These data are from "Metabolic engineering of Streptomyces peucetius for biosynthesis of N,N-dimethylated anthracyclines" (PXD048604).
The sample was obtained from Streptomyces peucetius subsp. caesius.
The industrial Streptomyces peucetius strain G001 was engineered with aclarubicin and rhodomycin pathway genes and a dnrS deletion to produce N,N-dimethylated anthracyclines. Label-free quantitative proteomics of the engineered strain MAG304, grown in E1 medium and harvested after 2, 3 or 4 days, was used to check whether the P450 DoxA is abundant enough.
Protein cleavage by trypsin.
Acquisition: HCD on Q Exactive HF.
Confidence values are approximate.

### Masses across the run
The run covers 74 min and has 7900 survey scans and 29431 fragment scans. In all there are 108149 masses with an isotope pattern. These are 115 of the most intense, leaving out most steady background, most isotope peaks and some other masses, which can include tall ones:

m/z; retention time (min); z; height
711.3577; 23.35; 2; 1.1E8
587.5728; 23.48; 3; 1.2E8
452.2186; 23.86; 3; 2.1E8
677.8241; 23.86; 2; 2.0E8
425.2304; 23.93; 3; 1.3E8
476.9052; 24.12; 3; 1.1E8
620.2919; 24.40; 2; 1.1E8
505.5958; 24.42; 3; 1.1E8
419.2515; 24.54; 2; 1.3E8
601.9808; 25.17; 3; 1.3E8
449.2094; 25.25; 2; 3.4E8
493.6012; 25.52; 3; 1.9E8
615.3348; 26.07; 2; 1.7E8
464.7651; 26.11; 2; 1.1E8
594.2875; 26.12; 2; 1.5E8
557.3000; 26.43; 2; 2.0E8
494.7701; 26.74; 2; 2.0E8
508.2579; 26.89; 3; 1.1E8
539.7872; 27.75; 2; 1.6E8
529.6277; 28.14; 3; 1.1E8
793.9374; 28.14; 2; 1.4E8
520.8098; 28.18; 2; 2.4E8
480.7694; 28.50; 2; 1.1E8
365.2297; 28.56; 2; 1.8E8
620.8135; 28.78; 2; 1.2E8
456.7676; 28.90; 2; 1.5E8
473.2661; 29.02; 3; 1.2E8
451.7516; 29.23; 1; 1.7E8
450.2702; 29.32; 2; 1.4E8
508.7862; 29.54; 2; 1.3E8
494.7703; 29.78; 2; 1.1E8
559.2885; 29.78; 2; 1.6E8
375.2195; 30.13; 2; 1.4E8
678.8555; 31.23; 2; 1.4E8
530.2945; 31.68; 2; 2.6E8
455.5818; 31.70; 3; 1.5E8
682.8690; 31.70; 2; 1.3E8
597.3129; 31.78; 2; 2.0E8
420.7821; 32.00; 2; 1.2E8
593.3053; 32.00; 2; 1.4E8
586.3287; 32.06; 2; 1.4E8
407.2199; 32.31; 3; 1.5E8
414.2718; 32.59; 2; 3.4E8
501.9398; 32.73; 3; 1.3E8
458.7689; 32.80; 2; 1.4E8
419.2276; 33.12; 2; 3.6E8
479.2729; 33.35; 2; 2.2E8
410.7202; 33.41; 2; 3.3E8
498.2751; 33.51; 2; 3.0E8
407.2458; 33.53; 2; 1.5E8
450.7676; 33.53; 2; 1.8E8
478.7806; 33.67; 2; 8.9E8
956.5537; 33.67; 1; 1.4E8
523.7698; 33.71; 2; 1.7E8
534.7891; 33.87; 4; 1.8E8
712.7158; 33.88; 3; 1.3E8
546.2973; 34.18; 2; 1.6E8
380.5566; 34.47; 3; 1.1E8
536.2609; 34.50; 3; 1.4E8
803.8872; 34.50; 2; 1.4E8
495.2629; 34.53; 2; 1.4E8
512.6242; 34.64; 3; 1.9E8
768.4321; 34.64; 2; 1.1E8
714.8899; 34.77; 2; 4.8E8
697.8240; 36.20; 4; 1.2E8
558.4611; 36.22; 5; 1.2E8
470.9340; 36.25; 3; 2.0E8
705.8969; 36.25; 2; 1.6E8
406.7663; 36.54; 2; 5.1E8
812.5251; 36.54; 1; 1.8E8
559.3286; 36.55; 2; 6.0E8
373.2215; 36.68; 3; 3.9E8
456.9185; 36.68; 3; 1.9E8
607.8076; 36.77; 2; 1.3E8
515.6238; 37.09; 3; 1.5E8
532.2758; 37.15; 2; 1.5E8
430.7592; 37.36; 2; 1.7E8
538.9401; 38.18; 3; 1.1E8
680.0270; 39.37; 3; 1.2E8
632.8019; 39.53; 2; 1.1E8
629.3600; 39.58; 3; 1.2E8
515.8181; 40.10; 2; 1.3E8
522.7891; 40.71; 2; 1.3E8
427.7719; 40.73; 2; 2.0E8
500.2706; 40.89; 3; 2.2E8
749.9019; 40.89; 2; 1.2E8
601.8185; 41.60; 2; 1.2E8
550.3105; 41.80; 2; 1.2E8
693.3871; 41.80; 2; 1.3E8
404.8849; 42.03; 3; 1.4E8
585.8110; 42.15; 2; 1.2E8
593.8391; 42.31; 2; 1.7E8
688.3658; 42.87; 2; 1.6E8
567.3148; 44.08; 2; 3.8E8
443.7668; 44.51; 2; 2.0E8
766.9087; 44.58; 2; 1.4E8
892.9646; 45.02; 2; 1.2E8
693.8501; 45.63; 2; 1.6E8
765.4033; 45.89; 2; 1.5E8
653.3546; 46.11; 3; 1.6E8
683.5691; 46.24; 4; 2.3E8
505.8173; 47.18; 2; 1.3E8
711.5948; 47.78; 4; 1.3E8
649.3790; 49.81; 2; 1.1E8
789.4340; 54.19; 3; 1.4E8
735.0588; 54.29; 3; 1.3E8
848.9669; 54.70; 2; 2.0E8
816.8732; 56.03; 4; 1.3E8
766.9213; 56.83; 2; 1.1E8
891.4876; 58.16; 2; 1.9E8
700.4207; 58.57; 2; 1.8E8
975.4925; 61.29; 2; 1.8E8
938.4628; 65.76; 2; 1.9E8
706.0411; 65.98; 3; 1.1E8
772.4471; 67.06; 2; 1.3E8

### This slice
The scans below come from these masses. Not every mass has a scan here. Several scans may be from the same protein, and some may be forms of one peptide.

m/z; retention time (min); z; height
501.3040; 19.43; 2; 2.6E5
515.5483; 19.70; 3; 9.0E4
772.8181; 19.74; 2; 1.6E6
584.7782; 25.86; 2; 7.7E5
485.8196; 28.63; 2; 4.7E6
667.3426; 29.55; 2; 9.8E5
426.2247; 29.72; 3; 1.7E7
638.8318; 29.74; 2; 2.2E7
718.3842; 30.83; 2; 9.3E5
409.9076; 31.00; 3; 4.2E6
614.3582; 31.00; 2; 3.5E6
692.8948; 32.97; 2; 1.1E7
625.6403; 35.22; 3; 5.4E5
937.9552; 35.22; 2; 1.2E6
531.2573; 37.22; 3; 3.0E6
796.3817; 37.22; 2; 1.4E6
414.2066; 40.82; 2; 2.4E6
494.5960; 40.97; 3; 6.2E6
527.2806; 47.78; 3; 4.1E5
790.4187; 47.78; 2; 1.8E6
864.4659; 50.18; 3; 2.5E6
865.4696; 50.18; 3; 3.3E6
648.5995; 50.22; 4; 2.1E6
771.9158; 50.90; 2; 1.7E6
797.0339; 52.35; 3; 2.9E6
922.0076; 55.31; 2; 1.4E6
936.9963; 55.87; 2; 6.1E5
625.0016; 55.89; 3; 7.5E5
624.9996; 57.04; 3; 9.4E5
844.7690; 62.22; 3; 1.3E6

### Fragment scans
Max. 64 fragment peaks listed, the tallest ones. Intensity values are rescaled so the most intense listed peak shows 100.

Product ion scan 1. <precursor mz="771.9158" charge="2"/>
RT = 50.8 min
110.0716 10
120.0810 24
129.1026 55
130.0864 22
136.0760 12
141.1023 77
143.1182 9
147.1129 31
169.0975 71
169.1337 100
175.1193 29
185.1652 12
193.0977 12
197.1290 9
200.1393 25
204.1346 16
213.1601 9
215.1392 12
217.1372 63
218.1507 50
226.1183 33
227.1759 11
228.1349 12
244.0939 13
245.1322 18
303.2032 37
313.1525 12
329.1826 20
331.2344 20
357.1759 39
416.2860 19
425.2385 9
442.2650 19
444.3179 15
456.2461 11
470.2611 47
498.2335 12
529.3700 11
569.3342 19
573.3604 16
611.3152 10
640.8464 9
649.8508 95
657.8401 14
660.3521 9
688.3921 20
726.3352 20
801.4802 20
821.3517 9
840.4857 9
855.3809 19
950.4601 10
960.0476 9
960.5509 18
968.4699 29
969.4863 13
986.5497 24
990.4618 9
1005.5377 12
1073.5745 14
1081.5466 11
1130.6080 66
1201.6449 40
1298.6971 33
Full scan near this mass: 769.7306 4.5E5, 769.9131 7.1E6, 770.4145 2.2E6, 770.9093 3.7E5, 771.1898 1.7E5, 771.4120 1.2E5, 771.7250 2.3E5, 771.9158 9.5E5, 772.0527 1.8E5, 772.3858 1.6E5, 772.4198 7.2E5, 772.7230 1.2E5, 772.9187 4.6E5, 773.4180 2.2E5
Peptide matches:
1. LMPAGSGQLDELIAK | 99%
What each peak is:
129.1026 → y1-H2O
130.0864 → y1-NH3
147.1129 → y1
200.1393 → y2-H2O
217.1372 → a2
218.1507 → y2
226.1183 → int PAG
245.1322 → b2
313.1525 → int PAGS
331.2344 → y3
357.1759 → int QLD
444.3179 → y4
498.2335 → int PAGSGQ
573.3604 → y5
640.8464 → y13-H2O^2
649.8508 → y13^2
688.3921 → y6
801.4802 → y7
986.5497 → y9
1073.5745 → y10
1130.6080 → y11
1201.6449 → y12
1298.6971 → y13

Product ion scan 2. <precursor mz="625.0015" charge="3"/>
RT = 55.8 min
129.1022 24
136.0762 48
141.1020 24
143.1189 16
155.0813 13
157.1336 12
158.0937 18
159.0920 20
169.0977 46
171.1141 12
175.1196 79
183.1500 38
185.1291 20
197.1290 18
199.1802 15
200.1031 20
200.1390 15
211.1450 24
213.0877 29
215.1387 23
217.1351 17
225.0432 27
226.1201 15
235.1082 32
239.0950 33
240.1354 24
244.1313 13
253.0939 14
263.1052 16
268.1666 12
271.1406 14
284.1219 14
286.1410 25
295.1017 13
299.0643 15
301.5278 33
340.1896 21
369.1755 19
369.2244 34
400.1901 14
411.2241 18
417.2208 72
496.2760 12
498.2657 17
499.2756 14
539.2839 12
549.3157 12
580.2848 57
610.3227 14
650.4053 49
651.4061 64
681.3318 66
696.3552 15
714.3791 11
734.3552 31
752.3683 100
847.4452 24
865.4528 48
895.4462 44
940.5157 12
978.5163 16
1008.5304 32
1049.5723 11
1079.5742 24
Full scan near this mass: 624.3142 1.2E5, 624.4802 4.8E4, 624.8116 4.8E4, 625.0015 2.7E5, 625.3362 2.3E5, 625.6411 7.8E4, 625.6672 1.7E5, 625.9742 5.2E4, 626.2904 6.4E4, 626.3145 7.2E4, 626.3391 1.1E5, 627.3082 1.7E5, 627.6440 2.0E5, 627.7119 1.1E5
Peptide matches:
1. LGDPIEAQALLATYGQGR | 50%
2. LGDPIEAQALIATYGQGR | 50%
What each peak is, taking the likeliest candidate:
136.0762 → Y immonium
143.1189 → a2
157.1336 → int AL-CO
158.0937 → y1-NH3
171.1141 → b2
175.1196 → y1
183.1500 → int PI-CO
185.1291 → int AL
200.1031 → int AQ
211.1450 → int PI
213.0877 → int DP
271.1406 → int AQA
286.1410 → b3
340.1896 → int PIE
400.1901 → y4-NH3
411.2241 → int PIEA
417.2208 → y4
496.2760 → b5
539.2839 → int PIEAQ
580.2848 → y5
610.3227 → int PIEAQA
681.3318 → y6
696.3552 → b7
734.3552 → y7-H2O
752.3683 → y7
847.4452 → y8-H2O
865.4528 → y8
895.4462 → b9
1008.5304 → b10
1049.5723 → y10

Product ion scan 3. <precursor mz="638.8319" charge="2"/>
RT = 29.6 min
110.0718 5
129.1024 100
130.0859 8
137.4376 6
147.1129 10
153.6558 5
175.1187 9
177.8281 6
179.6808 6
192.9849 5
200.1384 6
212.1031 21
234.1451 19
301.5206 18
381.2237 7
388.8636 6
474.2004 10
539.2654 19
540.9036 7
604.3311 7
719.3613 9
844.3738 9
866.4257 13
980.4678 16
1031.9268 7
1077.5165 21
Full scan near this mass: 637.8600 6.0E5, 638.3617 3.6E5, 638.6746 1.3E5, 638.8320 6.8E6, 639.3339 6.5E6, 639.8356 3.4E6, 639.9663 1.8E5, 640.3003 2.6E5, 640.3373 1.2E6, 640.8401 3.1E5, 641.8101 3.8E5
Peptide matches:
1. KAPNFDQLESK | 99%
What each peak is:
129.1024 → y1-H2O
130.0859 → y1-NH3
147.1129 → y1
200.1384 → b2
234.1451 → y2
474.2004 → int PNFD
539.2654 → y9^2
604.3311 → y5
719.3613 → y6
866.4257 → y7
980.4678 → y8
1077.5165 → y9

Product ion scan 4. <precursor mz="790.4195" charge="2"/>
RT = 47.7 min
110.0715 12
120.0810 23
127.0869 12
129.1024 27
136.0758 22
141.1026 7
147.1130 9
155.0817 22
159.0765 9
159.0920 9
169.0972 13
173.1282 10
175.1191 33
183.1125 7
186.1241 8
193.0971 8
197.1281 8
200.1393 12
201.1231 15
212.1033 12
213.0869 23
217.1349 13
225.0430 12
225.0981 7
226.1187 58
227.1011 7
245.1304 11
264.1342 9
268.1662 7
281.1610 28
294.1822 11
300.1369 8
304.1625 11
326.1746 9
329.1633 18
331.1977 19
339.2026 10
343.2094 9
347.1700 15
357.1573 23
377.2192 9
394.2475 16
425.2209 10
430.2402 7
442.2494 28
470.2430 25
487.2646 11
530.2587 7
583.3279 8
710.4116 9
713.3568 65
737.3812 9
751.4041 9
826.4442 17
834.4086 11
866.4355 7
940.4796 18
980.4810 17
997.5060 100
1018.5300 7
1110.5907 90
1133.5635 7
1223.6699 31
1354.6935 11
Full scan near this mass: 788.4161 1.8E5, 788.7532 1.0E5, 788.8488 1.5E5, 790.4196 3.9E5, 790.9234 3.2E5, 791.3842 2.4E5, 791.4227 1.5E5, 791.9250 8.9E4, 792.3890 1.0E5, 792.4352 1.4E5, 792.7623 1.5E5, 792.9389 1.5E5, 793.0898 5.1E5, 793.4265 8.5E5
Peptide matches:
1. GPAMIIGNLPEGSPAR | 99%
Source protein: Uncharacterized protein (OGH68_01515, A0ABY6I3D8)
What each peak is:
127.0869 → a2
141.1026 → int PA-CO
155.0817 → b2
169.0972 → int PA
175.1191 → y1
217.1349 → int MI-CO
226.1187 → b3
227.1011 → int PE
245.1304 → int MI
300.1369 → int PAM
329.1633 → a4
343.2094 → y3
357.1573 → b4
430.2402 → y4
442.2494 → a5
470.2430 → b5
487.2646 → y5
583.3279 → b6
713.3568 → y7
826.4442 → y8
940.4796 → y9
980.4810 → y10-NH3
997.5060 → y10
1110.5907 → y11
1133.5635 → b12-NH3
1223.6699 → y12

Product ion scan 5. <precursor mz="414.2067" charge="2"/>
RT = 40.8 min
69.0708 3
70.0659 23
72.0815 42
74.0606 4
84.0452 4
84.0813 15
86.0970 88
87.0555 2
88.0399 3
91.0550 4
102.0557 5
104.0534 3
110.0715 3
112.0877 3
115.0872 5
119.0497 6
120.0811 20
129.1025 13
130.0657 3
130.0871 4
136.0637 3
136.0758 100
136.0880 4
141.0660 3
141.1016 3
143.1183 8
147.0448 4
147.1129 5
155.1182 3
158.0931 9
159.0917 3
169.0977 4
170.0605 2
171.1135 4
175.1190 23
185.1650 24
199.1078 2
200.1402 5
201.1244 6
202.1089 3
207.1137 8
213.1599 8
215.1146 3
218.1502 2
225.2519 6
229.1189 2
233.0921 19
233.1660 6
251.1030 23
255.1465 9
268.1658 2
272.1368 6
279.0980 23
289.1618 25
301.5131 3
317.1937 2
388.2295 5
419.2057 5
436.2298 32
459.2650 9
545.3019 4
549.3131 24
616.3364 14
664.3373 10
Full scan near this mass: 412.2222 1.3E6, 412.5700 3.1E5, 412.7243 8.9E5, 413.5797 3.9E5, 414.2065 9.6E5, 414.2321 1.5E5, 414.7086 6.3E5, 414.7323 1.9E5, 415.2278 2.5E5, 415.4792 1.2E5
Peptide matches:
1. YDLFGGR | 99%
Source protein: Uncharacterized protein (OGH68_01515, A0ABY6I3D8)
What each peak is:
86.0970 → L/I immonium
88.0399 → D immonium
112.0877 → R-NH3 immonium
120.0811 → F immonium
136.0758 → Y immonium
158.0931 → y1-NH3
175.1190 → y1
201.1244 → int DL-CO
215.1146 → y2-NH3
229.1189 → int DL
251.1030 → a2
272.1368 → y3-NH3
279.0980 → b2
289.1618 → y3
419.2057 → y4-NH3
436.2298 → y4
549.3131 → y5
664.3373 → y6

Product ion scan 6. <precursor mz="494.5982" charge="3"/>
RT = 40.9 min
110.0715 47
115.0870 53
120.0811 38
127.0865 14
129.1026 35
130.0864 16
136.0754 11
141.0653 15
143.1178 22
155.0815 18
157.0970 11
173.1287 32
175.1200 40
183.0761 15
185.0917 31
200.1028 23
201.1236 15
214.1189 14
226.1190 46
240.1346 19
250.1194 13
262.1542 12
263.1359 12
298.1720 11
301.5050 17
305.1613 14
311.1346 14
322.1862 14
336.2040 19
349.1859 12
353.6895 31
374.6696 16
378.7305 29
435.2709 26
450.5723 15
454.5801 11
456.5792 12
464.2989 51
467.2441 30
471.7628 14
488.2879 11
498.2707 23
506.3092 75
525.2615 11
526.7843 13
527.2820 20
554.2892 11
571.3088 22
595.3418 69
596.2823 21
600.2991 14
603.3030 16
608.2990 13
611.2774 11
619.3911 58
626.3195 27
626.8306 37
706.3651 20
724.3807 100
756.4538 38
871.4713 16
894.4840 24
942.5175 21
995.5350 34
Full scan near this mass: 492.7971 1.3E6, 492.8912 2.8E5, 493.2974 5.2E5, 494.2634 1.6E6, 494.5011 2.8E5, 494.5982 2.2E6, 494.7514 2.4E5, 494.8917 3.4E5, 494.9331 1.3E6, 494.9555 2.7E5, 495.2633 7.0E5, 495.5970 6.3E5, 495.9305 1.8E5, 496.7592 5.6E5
Peptide matches:
1. GGPQAQADHLALFR via the M+1 peak | 90%
What each peak is:
110.0715 → H immonium
120.0811 → F immonium
175.1200 → y1
305.1613 → y2-NH3
322.1862 → y2
378.7305 → y6^2
435.2709 → y3
471.7628 → y8^2
506.3092 → y4
526.7843 → y9-H2O^2
527.2820 → y9-NH3^2
571.3088 → y10^2
611.2774 → int PQAQAD
619.3911 → y5
626.8306 → y11-NH3^2
756.4538 → y6
871.4713 → y7
942.5175 → y8

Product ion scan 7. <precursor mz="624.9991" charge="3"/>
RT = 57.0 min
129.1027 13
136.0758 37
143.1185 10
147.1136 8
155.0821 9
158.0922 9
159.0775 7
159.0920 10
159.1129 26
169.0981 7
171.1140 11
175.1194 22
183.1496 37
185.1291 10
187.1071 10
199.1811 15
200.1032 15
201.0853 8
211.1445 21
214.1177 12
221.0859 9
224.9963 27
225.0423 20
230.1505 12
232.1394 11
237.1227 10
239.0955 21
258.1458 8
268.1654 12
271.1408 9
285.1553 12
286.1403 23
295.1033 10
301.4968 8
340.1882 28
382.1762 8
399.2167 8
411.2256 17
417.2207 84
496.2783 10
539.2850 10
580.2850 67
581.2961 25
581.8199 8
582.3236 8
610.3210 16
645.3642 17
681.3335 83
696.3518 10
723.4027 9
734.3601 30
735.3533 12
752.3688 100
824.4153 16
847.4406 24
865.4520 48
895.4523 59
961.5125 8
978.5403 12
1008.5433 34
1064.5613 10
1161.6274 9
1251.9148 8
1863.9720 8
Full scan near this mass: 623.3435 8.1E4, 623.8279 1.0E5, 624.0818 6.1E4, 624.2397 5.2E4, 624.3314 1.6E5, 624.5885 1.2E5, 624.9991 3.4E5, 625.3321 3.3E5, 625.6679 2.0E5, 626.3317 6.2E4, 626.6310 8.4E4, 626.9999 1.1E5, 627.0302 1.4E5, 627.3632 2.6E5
Peptide matches:
1. LGDPIEAQALLATYGQGR | 50%
2. LGDPIEAQALIATYGQGR | 50%
What each peak is, taking the likeliest candidate:
136.0758 → Y immonium
143.1185 → a2
158.0922 → y1-NH3
171.1140 → b2
175.1194 → y1
183.1496 → int PI-CO
185.1291 → int AL
200.1032 → int AQ
201.0853 → int EA
211.1445 → int PI
232.1394 → y2
258.1458 → a3
271.1408 → int AQA
286.1403 → b3
340.1882 → int PIE
411.2256 → int PIEA
417.2207 → y4
496.2783 → b5
539.2850 → int PIEAQ
580.2850 → y5
610.3210 → int PIEAQA
681.3335 → y6
696.3518 → b7
734.3601 → y7-H2O
752.3688 → y7
824.4153 → b8
847.4406 → y8-H2O
865.4520 → y8
895.4523 → b9
961.5125 → y9-NH3
978.5403 → y9
1008.5433 → b10

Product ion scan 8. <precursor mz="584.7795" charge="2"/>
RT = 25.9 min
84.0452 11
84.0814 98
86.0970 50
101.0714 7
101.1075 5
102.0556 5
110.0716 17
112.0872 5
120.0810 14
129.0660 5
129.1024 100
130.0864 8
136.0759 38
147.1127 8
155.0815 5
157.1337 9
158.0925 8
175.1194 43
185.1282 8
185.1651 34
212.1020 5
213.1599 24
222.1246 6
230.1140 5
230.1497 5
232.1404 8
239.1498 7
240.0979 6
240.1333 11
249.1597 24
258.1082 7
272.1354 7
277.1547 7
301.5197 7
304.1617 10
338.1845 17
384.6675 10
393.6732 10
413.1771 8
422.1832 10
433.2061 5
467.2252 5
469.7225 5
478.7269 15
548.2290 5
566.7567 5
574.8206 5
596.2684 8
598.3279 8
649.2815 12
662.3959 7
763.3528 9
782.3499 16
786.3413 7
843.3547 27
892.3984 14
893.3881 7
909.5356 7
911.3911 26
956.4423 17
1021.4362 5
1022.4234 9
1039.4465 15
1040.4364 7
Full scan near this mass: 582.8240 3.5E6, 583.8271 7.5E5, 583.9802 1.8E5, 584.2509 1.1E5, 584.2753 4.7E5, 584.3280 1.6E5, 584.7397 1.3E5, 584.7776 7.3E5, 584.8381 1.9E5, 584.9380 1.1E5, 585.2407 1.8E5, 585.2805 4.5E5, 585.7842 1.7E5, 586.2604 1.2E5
Peptide matches:
1. KQEWEEYR via the M+1 peak | 90%
Source protein: Glutamine synthetase family protein (OGH68_09860, A0ABY6I7N5)
What each peak is:
84.0452 → E-H2O immonium
84.0814 → K-NH3 immonium
101.0714 → Q immonium
101.1075 → a1
102.0556 → E immonium
112.0872 → R-NH3 immonium
136.0759 → Y immonium
158.0925 → y1-NH3
175.1194 → y1
239.1498 → b2-H2O
240.1333 → b2-NH3
338.1845 → y2
467.2252 → y3
596.2684 → y4
782.3499 → y5
893.3881 → y6-H2O
911.3911 → y6
1021.4362 → y7-H2O
1022.4234 → y7-NH3
1039.4465 → y7

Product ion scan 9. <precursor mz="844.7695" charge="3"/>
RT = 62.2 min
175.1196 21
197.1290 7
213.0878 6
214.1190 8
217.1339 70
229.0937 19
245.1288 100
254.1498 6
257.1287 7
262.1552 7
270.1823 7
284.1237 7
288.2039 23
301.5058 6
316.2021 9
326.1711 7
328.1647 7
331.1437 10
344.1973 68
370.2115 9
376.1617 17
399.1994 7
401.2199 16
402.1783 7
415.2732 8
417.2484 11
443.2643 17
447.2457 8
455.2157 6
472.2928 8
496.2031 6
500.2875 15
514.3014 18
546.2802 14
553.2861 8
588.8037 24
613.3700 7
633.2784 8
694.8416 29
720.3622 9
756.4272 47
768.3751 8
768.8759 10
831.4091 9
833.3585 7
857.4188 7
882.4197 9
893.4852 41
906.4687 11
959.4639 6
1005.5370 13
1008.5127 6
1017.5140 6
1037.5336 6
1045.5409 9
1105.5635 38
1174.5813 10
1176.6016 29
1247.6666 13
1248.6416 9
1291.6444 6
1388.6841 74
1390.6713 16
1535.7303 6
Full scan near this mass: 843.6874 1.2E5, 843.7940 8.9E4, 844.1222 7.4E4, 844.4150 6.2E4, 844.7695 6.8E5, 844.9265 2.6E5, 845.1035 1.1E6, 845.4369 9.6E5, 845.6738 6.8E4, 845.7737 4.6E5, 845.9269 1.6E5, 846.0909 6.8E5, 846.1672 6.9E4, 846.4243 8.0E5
Peptide matches:
1. GVPFVVAVNNFPDAPDHPLEELR | 99%
What each peak is:
175.1196 → y1
197.1290 → int VP
213.0878 → int PD
214.1190 → int VN
217.1339 → int PF-CO
229.0937 → int NN
245.1288 → int PF
254.1498 → b3
270.1823 → int VVA
284.1237 → int PDA
288.2039 → y2
328.1647 → int VNN
344.1973 → int VPF
376.1617 → int NNF
399.1994 → int AVNN
401.2199 → b4
417.2484 → y3
443.2643 → int VPFV
447.2457 → y7^2
472.2928 → a5
496.2031 → int PDAPD
500.2875 → b5
514.3014 → int PFVVA
553.2861 → y9^2
588.8037 → y10^2
613.3700 → int PFVVAV
694.8416 → y12^2
756.4272 → y6
768.3751 → y13^2
768.8759 → y13^2 13C
882.4197 → y15^2
893.4852 → y7
1008.5127 → y8
1105.5635 → y9
1176.6016 → y10
1388.6841 → y12
Another precursor seems to contribute: C(cam)LGALETLAAAGAWER (2+), giving b3 331.1437, b4 402.1783, y8 831.4091, y10 1045.5409, y11 1174.5813

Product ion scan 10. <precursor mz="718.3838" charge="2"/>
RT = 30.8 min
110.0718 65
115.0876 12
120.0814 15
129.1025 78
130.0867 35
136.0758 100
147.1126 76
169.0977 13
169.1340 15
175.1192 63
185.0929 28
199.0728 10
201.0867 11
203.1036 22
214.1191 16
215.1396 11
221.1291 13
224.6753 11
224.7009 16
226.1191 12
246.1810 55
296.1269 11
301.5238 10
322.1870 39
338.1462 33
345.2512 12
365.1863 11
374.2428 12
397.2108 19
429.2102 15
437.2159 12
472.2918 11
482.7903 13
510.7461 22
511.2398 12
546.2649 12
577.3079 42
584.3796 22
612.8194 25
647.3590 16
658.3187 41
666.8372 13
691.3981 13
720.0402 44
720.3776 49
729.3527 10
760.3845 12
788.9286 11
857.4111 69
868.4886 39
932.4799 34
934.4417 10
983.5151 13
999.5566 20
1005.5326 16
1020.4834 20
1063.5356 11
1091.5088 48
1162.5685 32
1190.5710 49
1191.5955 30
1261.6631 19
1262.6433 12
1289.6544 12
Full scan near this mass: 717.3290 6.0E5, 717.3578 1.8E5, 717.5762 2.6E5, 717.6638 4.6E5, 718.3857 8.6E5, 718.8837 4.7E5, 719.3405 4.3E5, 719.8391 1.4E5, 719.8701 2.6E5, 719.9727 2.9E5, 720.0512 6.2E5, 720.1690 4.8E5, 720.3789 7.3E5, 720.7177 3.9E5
Peptide matches:
1. RSLGEDAQYAVVK | 99%
What each peak is:
129.1025 → y1-H2O
130.0867 → y1-NH3
136.0758 → Y immonium
147.1126 → y1
246.1810 → y2
345.2512 → y3
365.1863 → b7^2
429.2102 → b8^2
510.7461 → b9^2
546.2649 → b10^2
658.3187 → b6
729.3527 → b7
857.4111 → b8
1020.4834 → b9
1091.5088 → b10
1190.5710 → b11
1261.6631 → y12-H2O
1262.6433 → y12-NH3
1289.6544 → b12

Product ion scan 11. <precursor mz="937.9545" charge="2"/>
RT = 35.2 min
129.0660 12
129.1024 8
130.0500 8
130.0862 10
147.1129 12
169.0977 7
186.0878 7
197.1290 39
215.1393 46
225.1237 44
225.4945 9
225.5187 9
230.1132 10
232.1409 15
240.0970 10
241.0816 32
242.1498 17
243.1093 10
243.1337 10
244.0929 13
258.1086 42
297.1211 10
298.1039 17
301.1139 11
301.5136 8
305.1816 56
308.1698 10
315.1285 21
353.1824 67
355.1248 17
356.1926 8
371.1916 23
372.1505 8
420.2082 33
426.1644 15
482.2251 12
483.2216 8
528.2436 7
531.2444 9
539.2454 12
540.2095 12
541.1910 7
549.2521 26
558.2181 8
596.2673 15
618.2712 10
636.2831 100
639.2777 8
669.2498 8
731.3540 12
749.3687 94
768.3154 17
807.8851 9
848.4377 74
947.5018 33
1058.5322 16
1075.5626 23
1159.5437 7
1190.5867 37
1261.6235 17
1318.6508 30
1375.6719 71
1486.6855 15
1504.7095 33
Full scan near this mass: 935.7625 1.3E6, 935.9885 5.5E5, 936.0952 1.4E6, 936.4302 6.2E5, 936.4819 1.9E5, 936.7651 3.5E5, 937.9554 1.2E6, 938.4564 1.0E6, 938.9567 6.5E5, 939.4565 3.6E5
Peptide matches:
1. ELQEGGADQVVLSEDGTK | 99%
Source protein: Mtc1 family protein (OGH68_09540, A0ABY6I4N8)
What each peak is:
129.0660 → int GA
129.1024 → y1-H2O
130.0862 → y1-NH3
147.1129 → y1
186.0878 → int GGA
215.1393 → a2
225.1237 → b2-H2O
230.1132 → int QE-CO
240.0970 → int QE-H2O
242.1498 → int LQ
243.1337 → b2
244.0929 → int DQ
258.1086 → int QE
297.1211 → int QEG-H2O
301.1139 → int GGAD
305.1816 → y3
315.1285 → int QEG
353.1824 → b3-H2O
371.1916 → b3
372.1505 → int QEGG
420.2082 → y4
482.2251 → b4-H2O
531.2444 → y5-H2O
539.2454 → b5-H2O
549.2521 → y5
596.2673 → b6-H2O
618.2712 → y6-H2O
636.2831 → y6
731.3540 → y7-H2O
749.3687 → y7
807.8851 → y16-H2O^2
848.4377 → y8
947.5018 → y9
1058.5322 → y10-NH3
1075.5626 → y10
1190.5867 → y11
1261.6235 → y12
1318.6508 → y13
1375.6719 → y14
1486.6855 → y15-H2O
1504.7095 → y15

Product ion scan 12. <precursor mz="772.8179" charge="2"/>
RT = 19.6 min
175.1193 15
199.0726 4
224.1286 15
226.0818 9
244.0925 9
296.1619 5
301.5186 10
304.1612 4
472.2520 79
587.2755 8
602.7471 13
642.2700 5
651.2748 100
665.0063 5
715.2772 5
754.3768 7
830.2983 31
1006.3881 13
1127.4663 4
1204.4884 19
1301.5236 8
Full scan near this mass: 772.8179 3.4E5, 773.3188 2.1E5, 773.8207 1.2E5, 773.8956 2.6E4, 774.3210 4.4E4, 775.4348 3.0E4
Peptide matches:
1. ENPPTGSC(cam)DDPAER | 99%
What each peak is:
175.1193 → y1
226.0818 → b2-H2O
244.0925 → b2
296.1619 → int PPT
304.1612 → y2
472.2520 → y4
587.2755 → y5
602.7471 → y11^2
642.2700 → y12-H2O^2
651.2748 → y12^2
1006.3881 → y9
1204.4884 → y11

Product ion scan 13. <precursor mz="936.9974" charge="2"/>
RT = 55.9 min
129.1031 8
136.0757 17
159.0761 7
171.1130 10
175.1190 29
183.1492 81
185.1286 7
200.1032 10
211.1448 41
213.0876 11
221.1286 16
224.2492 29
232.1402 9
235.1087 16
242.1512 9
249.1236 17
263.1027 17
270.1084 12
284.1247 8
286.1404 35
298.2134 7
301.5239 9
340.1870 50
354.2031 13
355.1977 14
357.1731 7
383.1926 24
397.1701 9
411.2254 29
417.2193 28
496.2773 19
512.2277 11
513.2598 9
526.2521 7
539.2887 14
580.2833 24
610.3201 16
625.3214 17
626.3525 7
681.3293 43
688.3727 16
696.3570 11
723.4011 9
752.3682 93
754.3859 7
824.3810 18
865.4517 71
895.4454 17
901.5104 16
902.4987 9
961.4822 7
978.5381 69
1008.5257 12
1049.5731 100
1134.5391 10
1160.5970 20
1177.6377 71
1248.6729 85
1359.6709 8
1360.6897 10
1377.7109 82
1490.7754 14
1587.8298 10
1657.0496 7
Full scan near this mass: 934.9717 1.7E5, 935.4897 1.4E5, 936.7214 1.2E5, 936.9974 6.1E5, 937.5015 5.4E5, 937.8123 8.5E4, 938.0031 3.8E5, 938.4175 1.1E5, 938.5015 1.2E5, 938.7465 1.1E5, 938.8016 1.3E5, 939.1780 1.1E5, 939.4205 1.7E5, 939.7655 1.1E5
Peptide matches:
1. LGDPIEAQALLATYGQGR | 50%
2. LGDPIEAQALIATYGQGR | 50%
What each peak is, taking the likeliest candidate:
136.0757 → Y immonium
171.1130 → b2
175.1190 → y1
183.1492 → int PI-CO
185.1286 → int AL
200.1032 → int AQ
211.1448 → int PI
213.0876 → int DP
232.1402 → y2
270.1084 → int GDP
286.1404 → b3
298.2134 → int ALL
340.1870 → int PIE
355.1977 → a4
383.1926 → b4
411.2254 → int PIEA
417.2193 → y4
496.2773 → b5
580.2833 → y5
610.3201 → int PIEAQA
625.3214 → b6
681.3293 → y6
696.3570 → b7
752.3682 → y7
865.4517 → y8
895.4454 → b9
978.5381 → y9
1008.5257 → b10
1049.5731 → y10
1160.5970 → y11-NH3
1177.6377 → y11
1248.6729 → y12
1360.6897 → y13-NH3
1377.7109 → y13
1490.7754 → y14
1587.8298 → y15

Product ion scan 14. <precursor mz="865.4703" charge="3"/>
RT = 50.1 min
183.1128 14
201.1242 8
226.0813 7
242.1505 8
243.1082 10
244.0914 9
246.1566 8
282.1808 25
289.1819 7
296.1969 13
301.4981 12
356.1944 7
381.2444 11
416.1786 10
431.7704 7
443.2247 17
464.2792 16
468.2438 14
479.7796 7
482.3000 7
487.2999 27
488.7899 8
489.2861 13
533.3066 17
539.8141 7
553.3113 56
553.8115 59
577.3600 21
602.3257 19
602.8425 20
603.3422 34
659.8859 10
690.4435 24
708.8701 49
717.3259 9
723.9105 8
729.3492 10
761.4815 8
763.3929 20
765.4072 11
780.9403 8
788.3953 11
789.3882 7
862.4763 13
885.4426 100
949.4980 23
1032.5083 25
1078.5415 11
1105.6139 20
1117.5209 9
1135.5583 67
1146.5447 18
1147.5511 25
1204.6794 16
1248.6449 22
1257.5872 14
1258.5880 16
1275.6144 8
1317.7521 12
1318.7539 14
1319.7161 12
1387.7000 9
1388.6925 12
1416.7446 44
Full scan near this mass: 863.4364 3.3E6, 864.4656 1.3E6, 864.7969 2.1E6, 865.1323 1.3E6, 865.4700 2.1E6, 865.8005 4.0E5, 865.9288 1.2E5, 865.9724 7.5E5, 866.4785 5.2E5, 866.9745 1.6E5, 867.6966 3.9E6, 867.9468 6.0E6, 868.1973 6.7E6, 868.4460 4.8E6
Peptide matches:
1. RVAHLIATNEVLQNFPADDLQAR via the M+3 peak | 70%
2. RVAHLIATNEVLQN(deam)FPADDLQAR via the M+2 peak | 15%
3. RVAHLIATNEVLQ(deam)NFPADDLQAR via the M+2 peak | 15%
What each peak is, taking the likeliest candidate:
226.0813 → int NE-H2O
242.1505 → int LQ
243.1082 → int QN
244.0914 → int NE
246.1566 → y2
289.1819 → b5^2
356.1944 → int LQN
381.2444 → b7^2
416.1786 → int ATNE
431.7704 → b8^2
443.2247 → y8^2
464.2792 → b4
479.7796 → b9-H2O^2
487.2999 → y4
488.7899 → b9^2
553.3113 → b10^2
553.8115 → b10^2 13C
577.3600 → b5
602.3257 → y5
602.8425 → b11^2
603.3422 → b11^2 13C
690.4435 → b6
761.4815 → b7
788.3953 → y7
885.4426 → y8
1032.5083 → y9
1105.6139 → b10
1146.5447 → y10
1147.5511 → y10 13C
1204.6794 → b11
1257.5872 → y11-NH3
1258.5880 → y11-NH3 13C
1317.7521 → b12
1318.7539 → b12 13C
1387.7000 → y12
1388.6925 → y12 13C

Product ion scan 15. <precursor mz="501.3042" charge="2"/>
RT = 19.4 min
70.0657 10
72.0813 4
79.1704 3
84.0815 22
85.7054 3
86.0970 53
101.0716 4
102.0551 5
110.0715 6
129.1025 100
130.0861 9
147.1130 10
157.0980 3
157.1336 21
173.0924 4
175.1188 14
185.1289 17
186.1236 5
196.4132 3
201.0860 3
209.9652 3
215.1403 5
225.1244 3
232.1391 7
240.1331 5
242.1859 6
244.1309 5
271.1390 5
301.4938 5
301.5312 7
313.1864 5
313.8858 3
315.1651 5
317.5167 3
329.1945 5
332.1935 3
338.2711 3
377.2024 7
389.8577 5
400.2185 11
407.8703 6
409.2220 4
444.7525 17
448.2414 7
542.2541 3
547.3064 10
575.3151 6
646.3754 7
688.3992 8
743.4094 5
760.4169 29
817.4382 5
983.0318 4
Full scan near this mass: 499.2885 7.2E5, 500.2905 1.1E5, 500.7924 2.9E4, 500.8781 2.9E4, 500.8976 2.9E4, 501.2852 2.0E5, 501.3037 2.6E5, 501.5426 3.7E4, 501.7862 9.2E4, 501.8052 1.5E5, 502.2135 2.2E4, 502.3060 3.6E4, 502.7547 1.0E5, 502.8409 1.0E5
Peptide matches:
1. IKNVVATEK | 99%
What each peak is:
72.0813 → V immonium
84.0815 → K-NH3 immonium
86.0970 → L/I immonium
102.0551 → E immonium
129.1025 → y1-H2O
130.0861 → y1-NH3
147.1130 → y1
242.1859 → b2
313.1864 → int NVV
377.2024 → y3
448.2414 → y4
547.3064 → y5
646.3754 → y6
760.4169 → y7

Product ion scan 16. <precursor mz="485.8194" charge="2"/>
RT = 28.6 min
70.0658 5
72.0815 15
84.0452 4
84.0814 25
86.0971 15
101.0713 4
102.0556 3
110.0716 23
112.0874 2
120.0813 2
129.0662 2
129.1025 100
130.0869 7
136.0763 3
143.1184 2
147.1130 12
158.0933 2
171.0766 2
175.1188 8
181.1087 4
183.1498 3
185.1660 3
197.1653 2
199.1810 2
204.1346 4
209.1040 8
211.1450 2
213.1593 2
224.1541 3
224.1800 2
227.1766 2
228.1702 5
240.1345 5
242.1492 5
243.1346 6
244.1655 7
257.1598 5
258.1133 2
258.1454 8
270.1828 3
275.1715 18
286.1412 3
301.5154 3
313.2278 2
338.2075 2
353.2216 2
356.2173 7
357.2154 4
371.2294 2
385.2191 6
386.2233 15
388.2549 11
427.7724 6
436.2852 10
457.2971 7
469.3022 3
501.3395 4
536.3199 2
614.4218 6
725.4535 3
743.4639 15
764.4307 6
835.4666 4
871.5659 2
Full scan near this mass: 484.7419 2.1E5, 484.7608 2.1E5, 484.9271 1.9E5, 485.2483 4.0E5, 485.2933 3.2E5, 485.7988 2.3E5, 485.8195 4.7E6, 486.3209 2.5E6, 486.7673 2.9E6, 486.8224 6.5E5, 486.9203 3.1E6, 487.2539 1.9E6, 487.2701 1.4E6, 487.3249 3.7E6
Peptide matches:
1. VKELILQK | 99%
What each peak is:
72.0815 → V immonium
84.0452 → E-H2O immonium
84.0814 → K-NH3 immonium
86.0971 → L/I immonium
101.0713 → Q immonium
102.0556 → E immonium
129.1025 → y1-H2O
130.0869 → y1-NH3
147.1130 → y1
211.1450 → b2-NH3
228.1702 → b2
257.1598 → y2-H2O
258.1454 → y2-NH3
275.1715 → y2
338.2075 → int ELI-H2O
356.2173 → int ELI
357.2154 → b3
371.2294 → y3-NH3
388.2549 → y3
427.7724 → y7-NH3^2
436.2852 → y7^2
469.3022 → int ELIL
501.3395 → y4
614.4218 → y5
725.4535 → y6-H2O
743.4639 → y6
871.5659 → y7

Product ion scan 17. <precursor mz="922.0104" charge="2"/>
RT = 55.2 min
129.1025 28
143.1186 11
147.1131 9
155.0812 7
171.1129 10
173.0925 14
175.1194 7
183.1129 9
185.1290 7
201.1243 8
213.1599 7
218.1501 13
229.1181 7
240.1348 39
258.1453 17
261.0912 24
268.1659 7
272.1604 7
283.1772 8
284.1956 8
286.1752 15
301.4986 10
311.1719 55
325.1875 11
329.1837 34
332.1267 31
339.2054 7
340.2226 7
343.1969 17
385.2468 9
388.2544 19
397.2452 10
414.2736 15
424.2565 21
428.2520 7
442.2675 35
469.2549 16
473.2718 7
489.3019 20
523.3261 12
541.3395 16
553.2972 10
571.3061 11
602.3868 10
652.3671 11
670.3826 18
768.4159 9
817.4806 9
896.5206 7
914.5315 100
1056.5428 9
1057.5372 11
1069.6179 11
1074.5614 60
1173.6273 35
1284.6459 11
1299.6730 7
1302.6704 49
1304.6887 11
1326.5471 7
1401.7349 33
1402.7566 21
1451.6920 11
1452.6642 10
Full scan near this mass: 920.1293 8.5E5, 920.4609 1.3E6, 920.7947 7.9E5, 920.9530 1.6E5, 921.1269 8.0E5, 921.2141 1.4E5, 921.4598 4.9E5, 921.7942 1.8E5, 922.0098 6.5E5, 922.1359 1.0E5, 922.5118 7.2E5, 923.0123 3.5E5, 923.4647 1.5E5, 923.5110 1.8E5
Peptide matches:
1. GVTALVEVC(cam)PGGTLTGLAK | 90%
What each peak is:
129.1025 → a2
143.1186 → int GL-CO
147.1131 → y1
155.0812 → int PG
171.1129 → int GL
173.0925 → int TA
185.1290 → int AL
201.1243 → y2-NH3
213.1599 → int LV
218.1501 → y2
229.1181 → int VE
240.1348 → b3-H2O
258.1453 → b3
268.1659 → int TAL-H2O
272.1604 → int VTA
284.1956 → int ALV
286.1752 → int TAL
311.1719 → b4-H2O
329.1837 → b4
343.1969 → int TGLA
385.2468 → int VTAL
388.2544 → y4
414.2736 → a5
424.2565 → b5-H2O
442.2675 → b5
489.3019 → y5
523.3261 → b6-H2O
541.3395 → b6
602.3868 → y6
652.3671 → b7-H2O
670.3826 → b7
817.4806 → y9
896.5206 → y10-H2O
914.5315 → y10
1056.5428 → y11-H2O
1057.5372 → y11-NH3
1074.5614 → y11
1173.6273 → y12
1284.6459 → y13-H2O
1302.6704 → y13
1401.7349 → y14

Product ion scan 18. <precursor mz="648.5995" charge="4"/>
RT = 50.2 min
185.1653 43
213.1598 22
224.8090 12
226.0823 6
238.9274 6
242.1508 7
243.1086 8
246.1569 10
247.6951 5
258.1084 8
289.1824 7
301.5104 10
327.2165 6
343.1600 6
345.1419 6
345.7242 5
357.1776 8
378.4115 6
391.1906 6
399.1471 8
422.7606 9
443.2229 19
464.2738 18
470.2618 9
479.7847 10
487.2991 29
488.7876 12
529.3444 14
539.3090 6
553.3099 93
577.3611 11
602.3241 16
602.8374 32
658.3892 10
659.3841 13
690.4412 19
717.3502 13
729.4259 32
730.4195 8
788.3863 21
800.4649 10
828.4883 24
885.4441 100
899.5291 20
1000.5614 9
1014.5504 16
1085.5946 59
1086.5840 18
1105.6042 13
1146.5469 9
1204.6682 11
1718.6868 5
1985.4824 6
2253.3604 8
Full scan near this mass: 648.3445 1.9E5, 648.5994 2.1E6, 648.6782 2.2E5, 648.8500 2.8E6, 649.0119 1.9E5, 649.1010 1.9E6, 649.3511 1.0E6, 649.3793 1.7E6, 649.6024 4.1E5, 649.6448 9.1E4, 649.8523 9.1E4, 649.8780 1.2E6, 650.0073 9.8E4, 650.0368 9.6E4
Peptide matches:
1. RVAHLIATNEVLQNFPADDLQAR | 99%
What each peak is:
242.1508 → int LQ
243.1086 → int QN
246.1569 → y2
289.1824 → b5^2
327.2165 → b3
343.1600 → int NEV
345.1419 → int TNE
345.7242 → b6^2
357.1776 → int DLQ
422.7606 → b8-H2O^2
443.2229 → y8^2
464.2738 → b4
479.7847 → b9-H2O^2
487.2991 → y4
488.7876 → b9^2
553.3099 → b10^2
577.3611 → b5
602.3241 → y5
602.8374 → b11^2
659.3841 → b12^2
690.4412 → b6
717.3502 → y6
788.3863 → y7
885.4441 → y8
1105.6042 → b10
1146.5469 → y10
1204.6682 → b11
Another precursor seems to contribute: VIADAVAEGLIAR (2+), giving b2 213.1598, b5 470.2618, y5 529.3444, y6 658.3892, y7 729.4259, y8 828.4883, y9 899.5291, y11 1085.5946

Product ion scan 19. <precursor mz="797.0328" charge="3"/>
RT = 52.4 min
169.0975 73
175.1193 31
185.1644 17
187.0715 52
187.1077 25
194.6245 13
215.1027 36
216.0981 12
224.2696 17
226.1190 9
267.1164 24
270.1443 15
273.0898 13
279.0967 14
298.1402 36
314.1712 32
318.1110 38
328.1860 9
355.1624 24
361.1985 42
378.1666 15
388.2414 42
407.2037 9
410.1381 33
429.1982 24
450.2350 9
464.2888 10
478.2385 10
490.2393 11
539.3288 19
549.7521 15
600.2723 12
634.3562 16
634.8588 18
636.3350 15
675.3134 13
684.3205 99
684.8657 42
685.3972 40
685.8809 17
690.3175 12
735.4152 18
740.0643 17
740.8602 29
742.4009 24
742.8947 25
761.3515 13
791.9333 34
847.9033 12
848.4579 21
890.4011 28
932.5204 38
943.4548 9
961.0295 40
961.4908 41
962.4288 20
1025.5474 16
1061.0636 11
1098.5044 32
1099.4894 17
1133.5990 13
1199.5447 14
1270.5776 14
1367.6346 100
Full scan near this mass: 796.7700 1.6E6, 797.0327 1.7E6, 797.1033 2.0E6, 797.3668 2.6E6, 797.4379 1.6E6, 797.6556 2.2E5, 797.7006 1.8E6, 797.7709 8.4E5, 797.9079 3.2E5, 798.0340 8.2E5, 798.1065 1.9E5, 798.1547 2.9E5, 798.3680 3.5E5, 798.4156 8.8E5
Peptide matches:
1. GEMYDVVDIPATHAEAAEEWR | 99%
What each peak is:
175.1193 → y1
187.0715 → b2
270.1443 → int PAT
314.1712 → int DVV
318.1110 → b3
328.1860 → int VDI
361.1985 → y2
378.1666 → int YDV
407.2037 → int PATH
410.1381 → int MYD
429.1982 → int DVVD
478.2385 → int PATHA
490.2393 → y3
549.7521 → y9^2
600.2723 → y10^2
675.3134 → y12-H2O^2
684.3205 → y12^2
690.3175 → y5
740.8602 → y13^2
761.3515 → y6
847.9033 → y15^2
890.4011 → y7
1098.5044 → y9
1199.5447 → y10
1270.5776 → y11
1367.6346 → y12

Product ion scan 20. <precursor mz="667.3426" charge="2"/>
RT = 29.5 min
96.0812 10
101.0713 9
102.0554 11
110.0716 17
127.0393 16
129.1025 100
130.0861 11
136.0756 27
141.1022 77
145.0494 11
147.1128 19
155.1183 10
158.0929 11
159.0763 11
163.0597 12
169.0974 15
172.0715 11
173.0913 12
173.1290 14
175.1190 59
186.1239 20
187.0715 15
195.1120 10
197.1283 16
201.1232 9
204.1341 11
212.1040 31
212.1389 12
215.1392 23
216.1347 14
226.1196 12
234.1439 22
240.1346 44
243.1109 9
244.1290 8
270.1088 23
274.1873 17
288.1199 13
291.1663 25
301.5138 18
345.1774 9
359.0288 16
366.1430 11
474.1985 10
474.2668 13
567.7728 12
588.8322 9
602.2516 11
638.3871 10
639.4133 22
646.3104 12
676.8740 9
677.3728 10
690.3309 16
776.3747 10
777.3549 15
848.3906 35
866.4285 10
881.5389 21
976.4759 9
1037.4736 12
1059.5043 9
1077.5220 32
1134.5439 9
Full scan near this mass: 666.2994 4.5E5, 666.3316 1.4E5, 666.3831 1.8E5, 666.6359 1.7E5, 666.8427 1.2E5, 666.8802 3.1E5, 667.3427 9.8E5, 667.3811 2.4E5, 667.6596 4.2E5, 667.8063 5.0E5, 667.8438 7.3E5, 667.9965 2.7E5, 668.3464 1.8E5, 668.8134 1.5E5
Peptide matches:
1. (cam)-KAPNFDQLESK | 20%
2. K(cam)APNFDQLESK | 15%
3. another sequence or form | 65%
What each peak is, taking the likeliest candidate:
101.0713 → Q immonium
102.0554 → E immonium
129.1025 → y1-H2O
130.0861 → y1-NH3
147.1128 → y1
186.1239 → b1
216.1347 → y2-H2O
234.1439 → y2
240.1346 → b2-NH3
345.1774 → y3-H2O
866.4285 → y7
1059.5043 → y9-H2O
1077.5220 → y9

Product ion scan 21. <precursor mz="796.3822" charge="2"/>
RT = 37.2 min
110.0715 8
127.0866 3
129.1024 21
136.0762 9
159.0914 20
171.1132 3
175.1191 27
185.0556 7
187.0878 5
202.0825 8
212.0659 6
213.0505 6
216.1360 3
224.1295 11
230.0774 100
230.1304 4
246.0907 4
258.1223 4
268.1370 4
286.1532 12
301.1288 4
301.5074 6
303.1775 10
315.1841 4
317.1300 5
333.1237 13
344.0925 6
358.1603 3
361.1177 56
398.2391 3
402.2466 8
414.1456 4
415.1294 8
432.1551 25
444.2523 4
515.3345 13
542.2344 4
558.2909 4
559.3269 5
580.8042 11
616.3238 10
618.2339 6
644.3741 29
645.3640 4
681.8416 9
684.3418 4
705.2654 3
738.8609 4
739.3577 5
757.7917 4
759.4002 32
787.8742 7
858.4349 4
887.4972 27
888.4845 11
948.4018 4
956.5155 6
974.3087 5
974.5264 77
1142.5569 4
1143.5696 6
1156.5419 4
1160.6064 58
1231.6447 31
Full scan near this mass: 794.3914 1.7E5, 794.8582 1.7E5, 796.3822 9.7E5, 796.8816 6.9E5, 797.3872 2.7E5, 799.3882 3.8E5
Peptide matches:
1. DNMAWSKDELVQR | 99%
What each peak is:
159.0914 → W immonium
175.1191 → y1
202.0825 → a2
212.0659 → b2-H2O
213.0505 → b2-NH3
216.1360 → int SK
230.0774 → b2
230.1304 → int AW-CO
246.0907 → int NM
258.1223 → int AW
286.1532 → y2-NH3
303.1775 → y2
317.1300 → int NMA
333.1237 → a3
344.0925 → b3-NH3
358.1603 → int DEL
361.1177 → b3
402.2466 → y3
414.1456 → b4-H2O
415.1294 → b4-NH3
432.1551 → b4
444.2523 → y7^2
515.3345 → y4
580.8042 → y9^2
616.3238 → y10^2
618.2339 → b5
644.3741 → y5
681.8416 → y11^2
705.2654 → b6
738.8609 → y12^2
739.3577 → y12^2 13C
759.4002 → y6
787.8742 → prec-NH3^2
887.4972 → y7
956.5155 → y8-H2O
974.5264 → y8
1160.6064 → y9
1231.6447 → y10

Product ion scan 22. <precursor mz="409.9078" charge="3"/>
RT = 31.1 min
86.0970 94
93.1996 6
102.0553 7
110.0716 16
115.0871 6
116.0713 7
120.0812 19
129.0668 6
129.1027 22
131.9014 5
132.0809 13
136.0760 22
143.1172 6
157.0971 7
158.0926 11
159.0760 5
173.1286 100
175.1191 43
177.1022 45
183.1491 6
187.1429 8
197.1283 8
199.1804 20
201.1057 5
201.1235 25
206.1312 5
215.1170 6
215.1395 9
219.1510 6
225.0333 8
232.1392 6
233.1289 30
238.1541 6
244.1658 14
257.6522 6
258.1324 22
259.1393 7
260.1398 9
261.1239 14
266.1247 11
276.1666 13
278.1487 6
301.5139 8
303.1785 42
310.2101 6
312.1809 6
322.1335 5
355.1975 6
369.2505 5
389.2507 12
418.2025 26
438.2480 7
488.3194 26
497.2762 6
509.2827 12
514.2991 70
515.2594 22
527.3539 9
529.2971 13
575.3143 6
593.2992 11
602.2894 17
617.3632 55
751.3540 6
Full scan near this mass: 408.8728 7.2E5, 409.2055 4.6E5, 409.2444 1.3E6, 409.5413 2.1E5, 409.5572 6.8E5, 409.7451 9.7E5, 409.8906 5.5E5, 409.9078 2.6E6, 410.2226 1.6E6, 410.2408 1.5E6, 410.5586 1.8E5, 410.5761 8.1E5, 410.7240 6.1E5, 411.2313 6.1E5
Peptide matches:
1. AKLTIVSPDAGR | 99%
What each peak is:
86.0970 → L/I immonium
158.0926 → y1-NH3
175.1191 → y1
215.1170 → y2-NH3
232.1392 → y2
258.1324 → y5^2
303.1785 → y3
418.2025 → y4
515.2594 → y5
527.3539 → b5
602.2894 → y6

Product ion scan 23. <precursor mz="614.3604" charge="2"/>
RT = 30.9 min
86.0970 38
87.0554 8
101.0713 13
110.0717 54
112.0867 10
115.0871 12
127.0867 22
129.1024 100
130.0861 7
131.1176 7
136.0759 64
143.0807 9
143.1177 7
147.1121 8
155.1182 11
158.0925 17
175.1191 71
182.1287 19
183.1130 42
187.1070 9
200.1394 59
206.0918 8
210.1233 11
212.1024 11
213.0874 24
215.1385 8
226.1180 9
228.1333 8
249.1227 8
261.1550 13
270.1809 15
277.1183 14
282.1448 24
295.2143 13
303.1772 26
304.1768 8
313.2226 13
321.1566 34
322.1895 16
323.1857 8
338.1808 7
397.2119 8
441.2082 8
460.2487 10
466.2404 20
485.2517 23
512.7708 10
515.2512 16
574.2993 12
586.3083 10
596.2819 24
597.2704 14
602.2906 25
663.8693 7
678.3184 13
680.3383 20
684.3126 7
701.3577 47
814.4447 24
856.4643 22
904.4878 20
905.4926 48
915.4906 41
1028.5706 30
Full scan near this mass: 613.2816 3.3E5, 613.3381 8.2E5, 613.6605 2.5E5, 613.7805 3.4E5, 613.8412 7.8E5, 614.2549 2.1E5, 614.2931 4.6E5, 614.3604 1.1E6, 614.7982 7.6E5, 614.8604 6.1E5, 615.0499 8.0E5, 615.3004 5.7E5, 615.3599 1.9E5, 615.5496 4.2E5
The same neutral mass as scan 22, in a different charge state and at about the same time. Recurring here: that scan's y1, y3, y5 and y6.
Peptide matches:
1. AKLTIVSPDAGR | 99%
What each peak is:
86.0970 → L/I immonium
112.0867 → R-NH3 immonium
158.0925 → y1-NH3
175.1191 → y1
182.1287 → b2-H2O
183.1130 → b2-NH3
200.1394 → b2
295.2143 → b3-H2O
303.1772 → y3
313.2226 → b3
515.2512 → y5
602.2906 → y6
701.3577 → y7
814.4447 → y8
915.4906 → y9
1028.5706 → y10

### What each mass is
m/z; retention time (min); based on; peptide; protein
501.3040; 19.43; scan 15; IKNVVATEK; -
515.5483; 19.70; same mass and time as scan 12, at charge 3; ENPPTGSC(cam)DDPAER; -
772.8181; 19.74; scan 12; ENPPTGSC(cam)DDPAER; -
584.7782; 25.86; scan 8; KQEWEEYR via the M+1 peak; Glutamine synthetase family protein (A0ABY6I7N5)
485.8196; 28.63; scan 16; VKELILQK; -
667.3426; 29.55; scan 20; (cam)-KAPNFDQLESK (only a guess); -
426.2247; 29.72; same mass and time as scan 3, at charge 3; KAPNFDQLESK; -
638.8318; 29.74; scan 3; KAPNFDQLESK; -
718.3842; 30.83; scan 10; RSLGEDAQYAVVK; -
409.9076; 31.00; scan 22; AKLTIVSPDAGR; -
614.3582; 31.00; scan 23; AKLTIVSPDAGR; -
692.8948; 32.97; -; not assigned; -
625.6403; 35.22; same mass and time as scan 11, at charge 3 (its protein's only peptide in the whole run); ELQEGGADQVVLSEDGTK; Mtc1 family protein (A0ABY6I4N8) (rests on one peptide)
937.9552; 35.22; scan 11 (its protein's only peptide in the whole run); ELQEGGADQVVLSEDGTK; Mtc1 family protein (A0ABY6I4N8) (rests on one peptide)
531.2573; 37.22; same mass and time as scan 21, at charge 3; DNMAWSKDELVQR; -
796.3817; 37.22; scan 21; DNMAWSKDELVQR; -
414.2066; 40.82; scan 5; YDLFGGR; Uncharacterized protein (A0ABY6I3D8)
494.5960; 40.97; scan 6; GGPQAQADHLALFR via the M+1 peak; -
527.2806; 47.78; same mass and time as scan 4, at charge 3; GPAMIIGNLPEGSPAR; Uncharacterized protein (A0ABY6I3D8)
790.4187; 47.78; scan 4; GPAMIIGNLPEGSPAR; Uncharacterized protein (A0ABY6I3D8)
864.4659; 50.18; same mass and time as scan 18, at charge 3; RVAHLIATNEVLQNFPADDLQAR; -
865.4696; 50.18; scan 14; RVAHLIATNEVLQNFPADDLQAR via the M+3 peak (uncertain); -
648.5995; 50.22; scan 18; RVAHLIATNEVLQNFPADDLQAR; -
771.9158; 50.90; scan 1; LMPAGSGQLDELIAK; -
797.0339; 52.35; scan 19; GEMYDVVDIPATHAEAAEEWR; -
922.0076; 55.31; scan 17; GVTALVEVC(cam)PGGTLTGLAK; -
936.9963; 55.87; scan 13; LGDPIEAQALLATYGQGR (I or L uncertain); -
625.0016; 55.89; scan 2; LGDPIEAQALLATYGQGR (I or L uncertain); -
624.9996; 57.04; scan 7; LGDPIEAQALLATYGQGR (I or L uncertain); -
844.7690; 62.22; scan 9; GVPFVVAVNNFPDAPDHPLEELR; -

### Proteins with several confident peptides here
- Scans 4 and 5: 2 peptides of Uncharacterized protein (OGH68_01515, A0ABY6I3D8). These scans cover residues 50-72 of its 166 residues.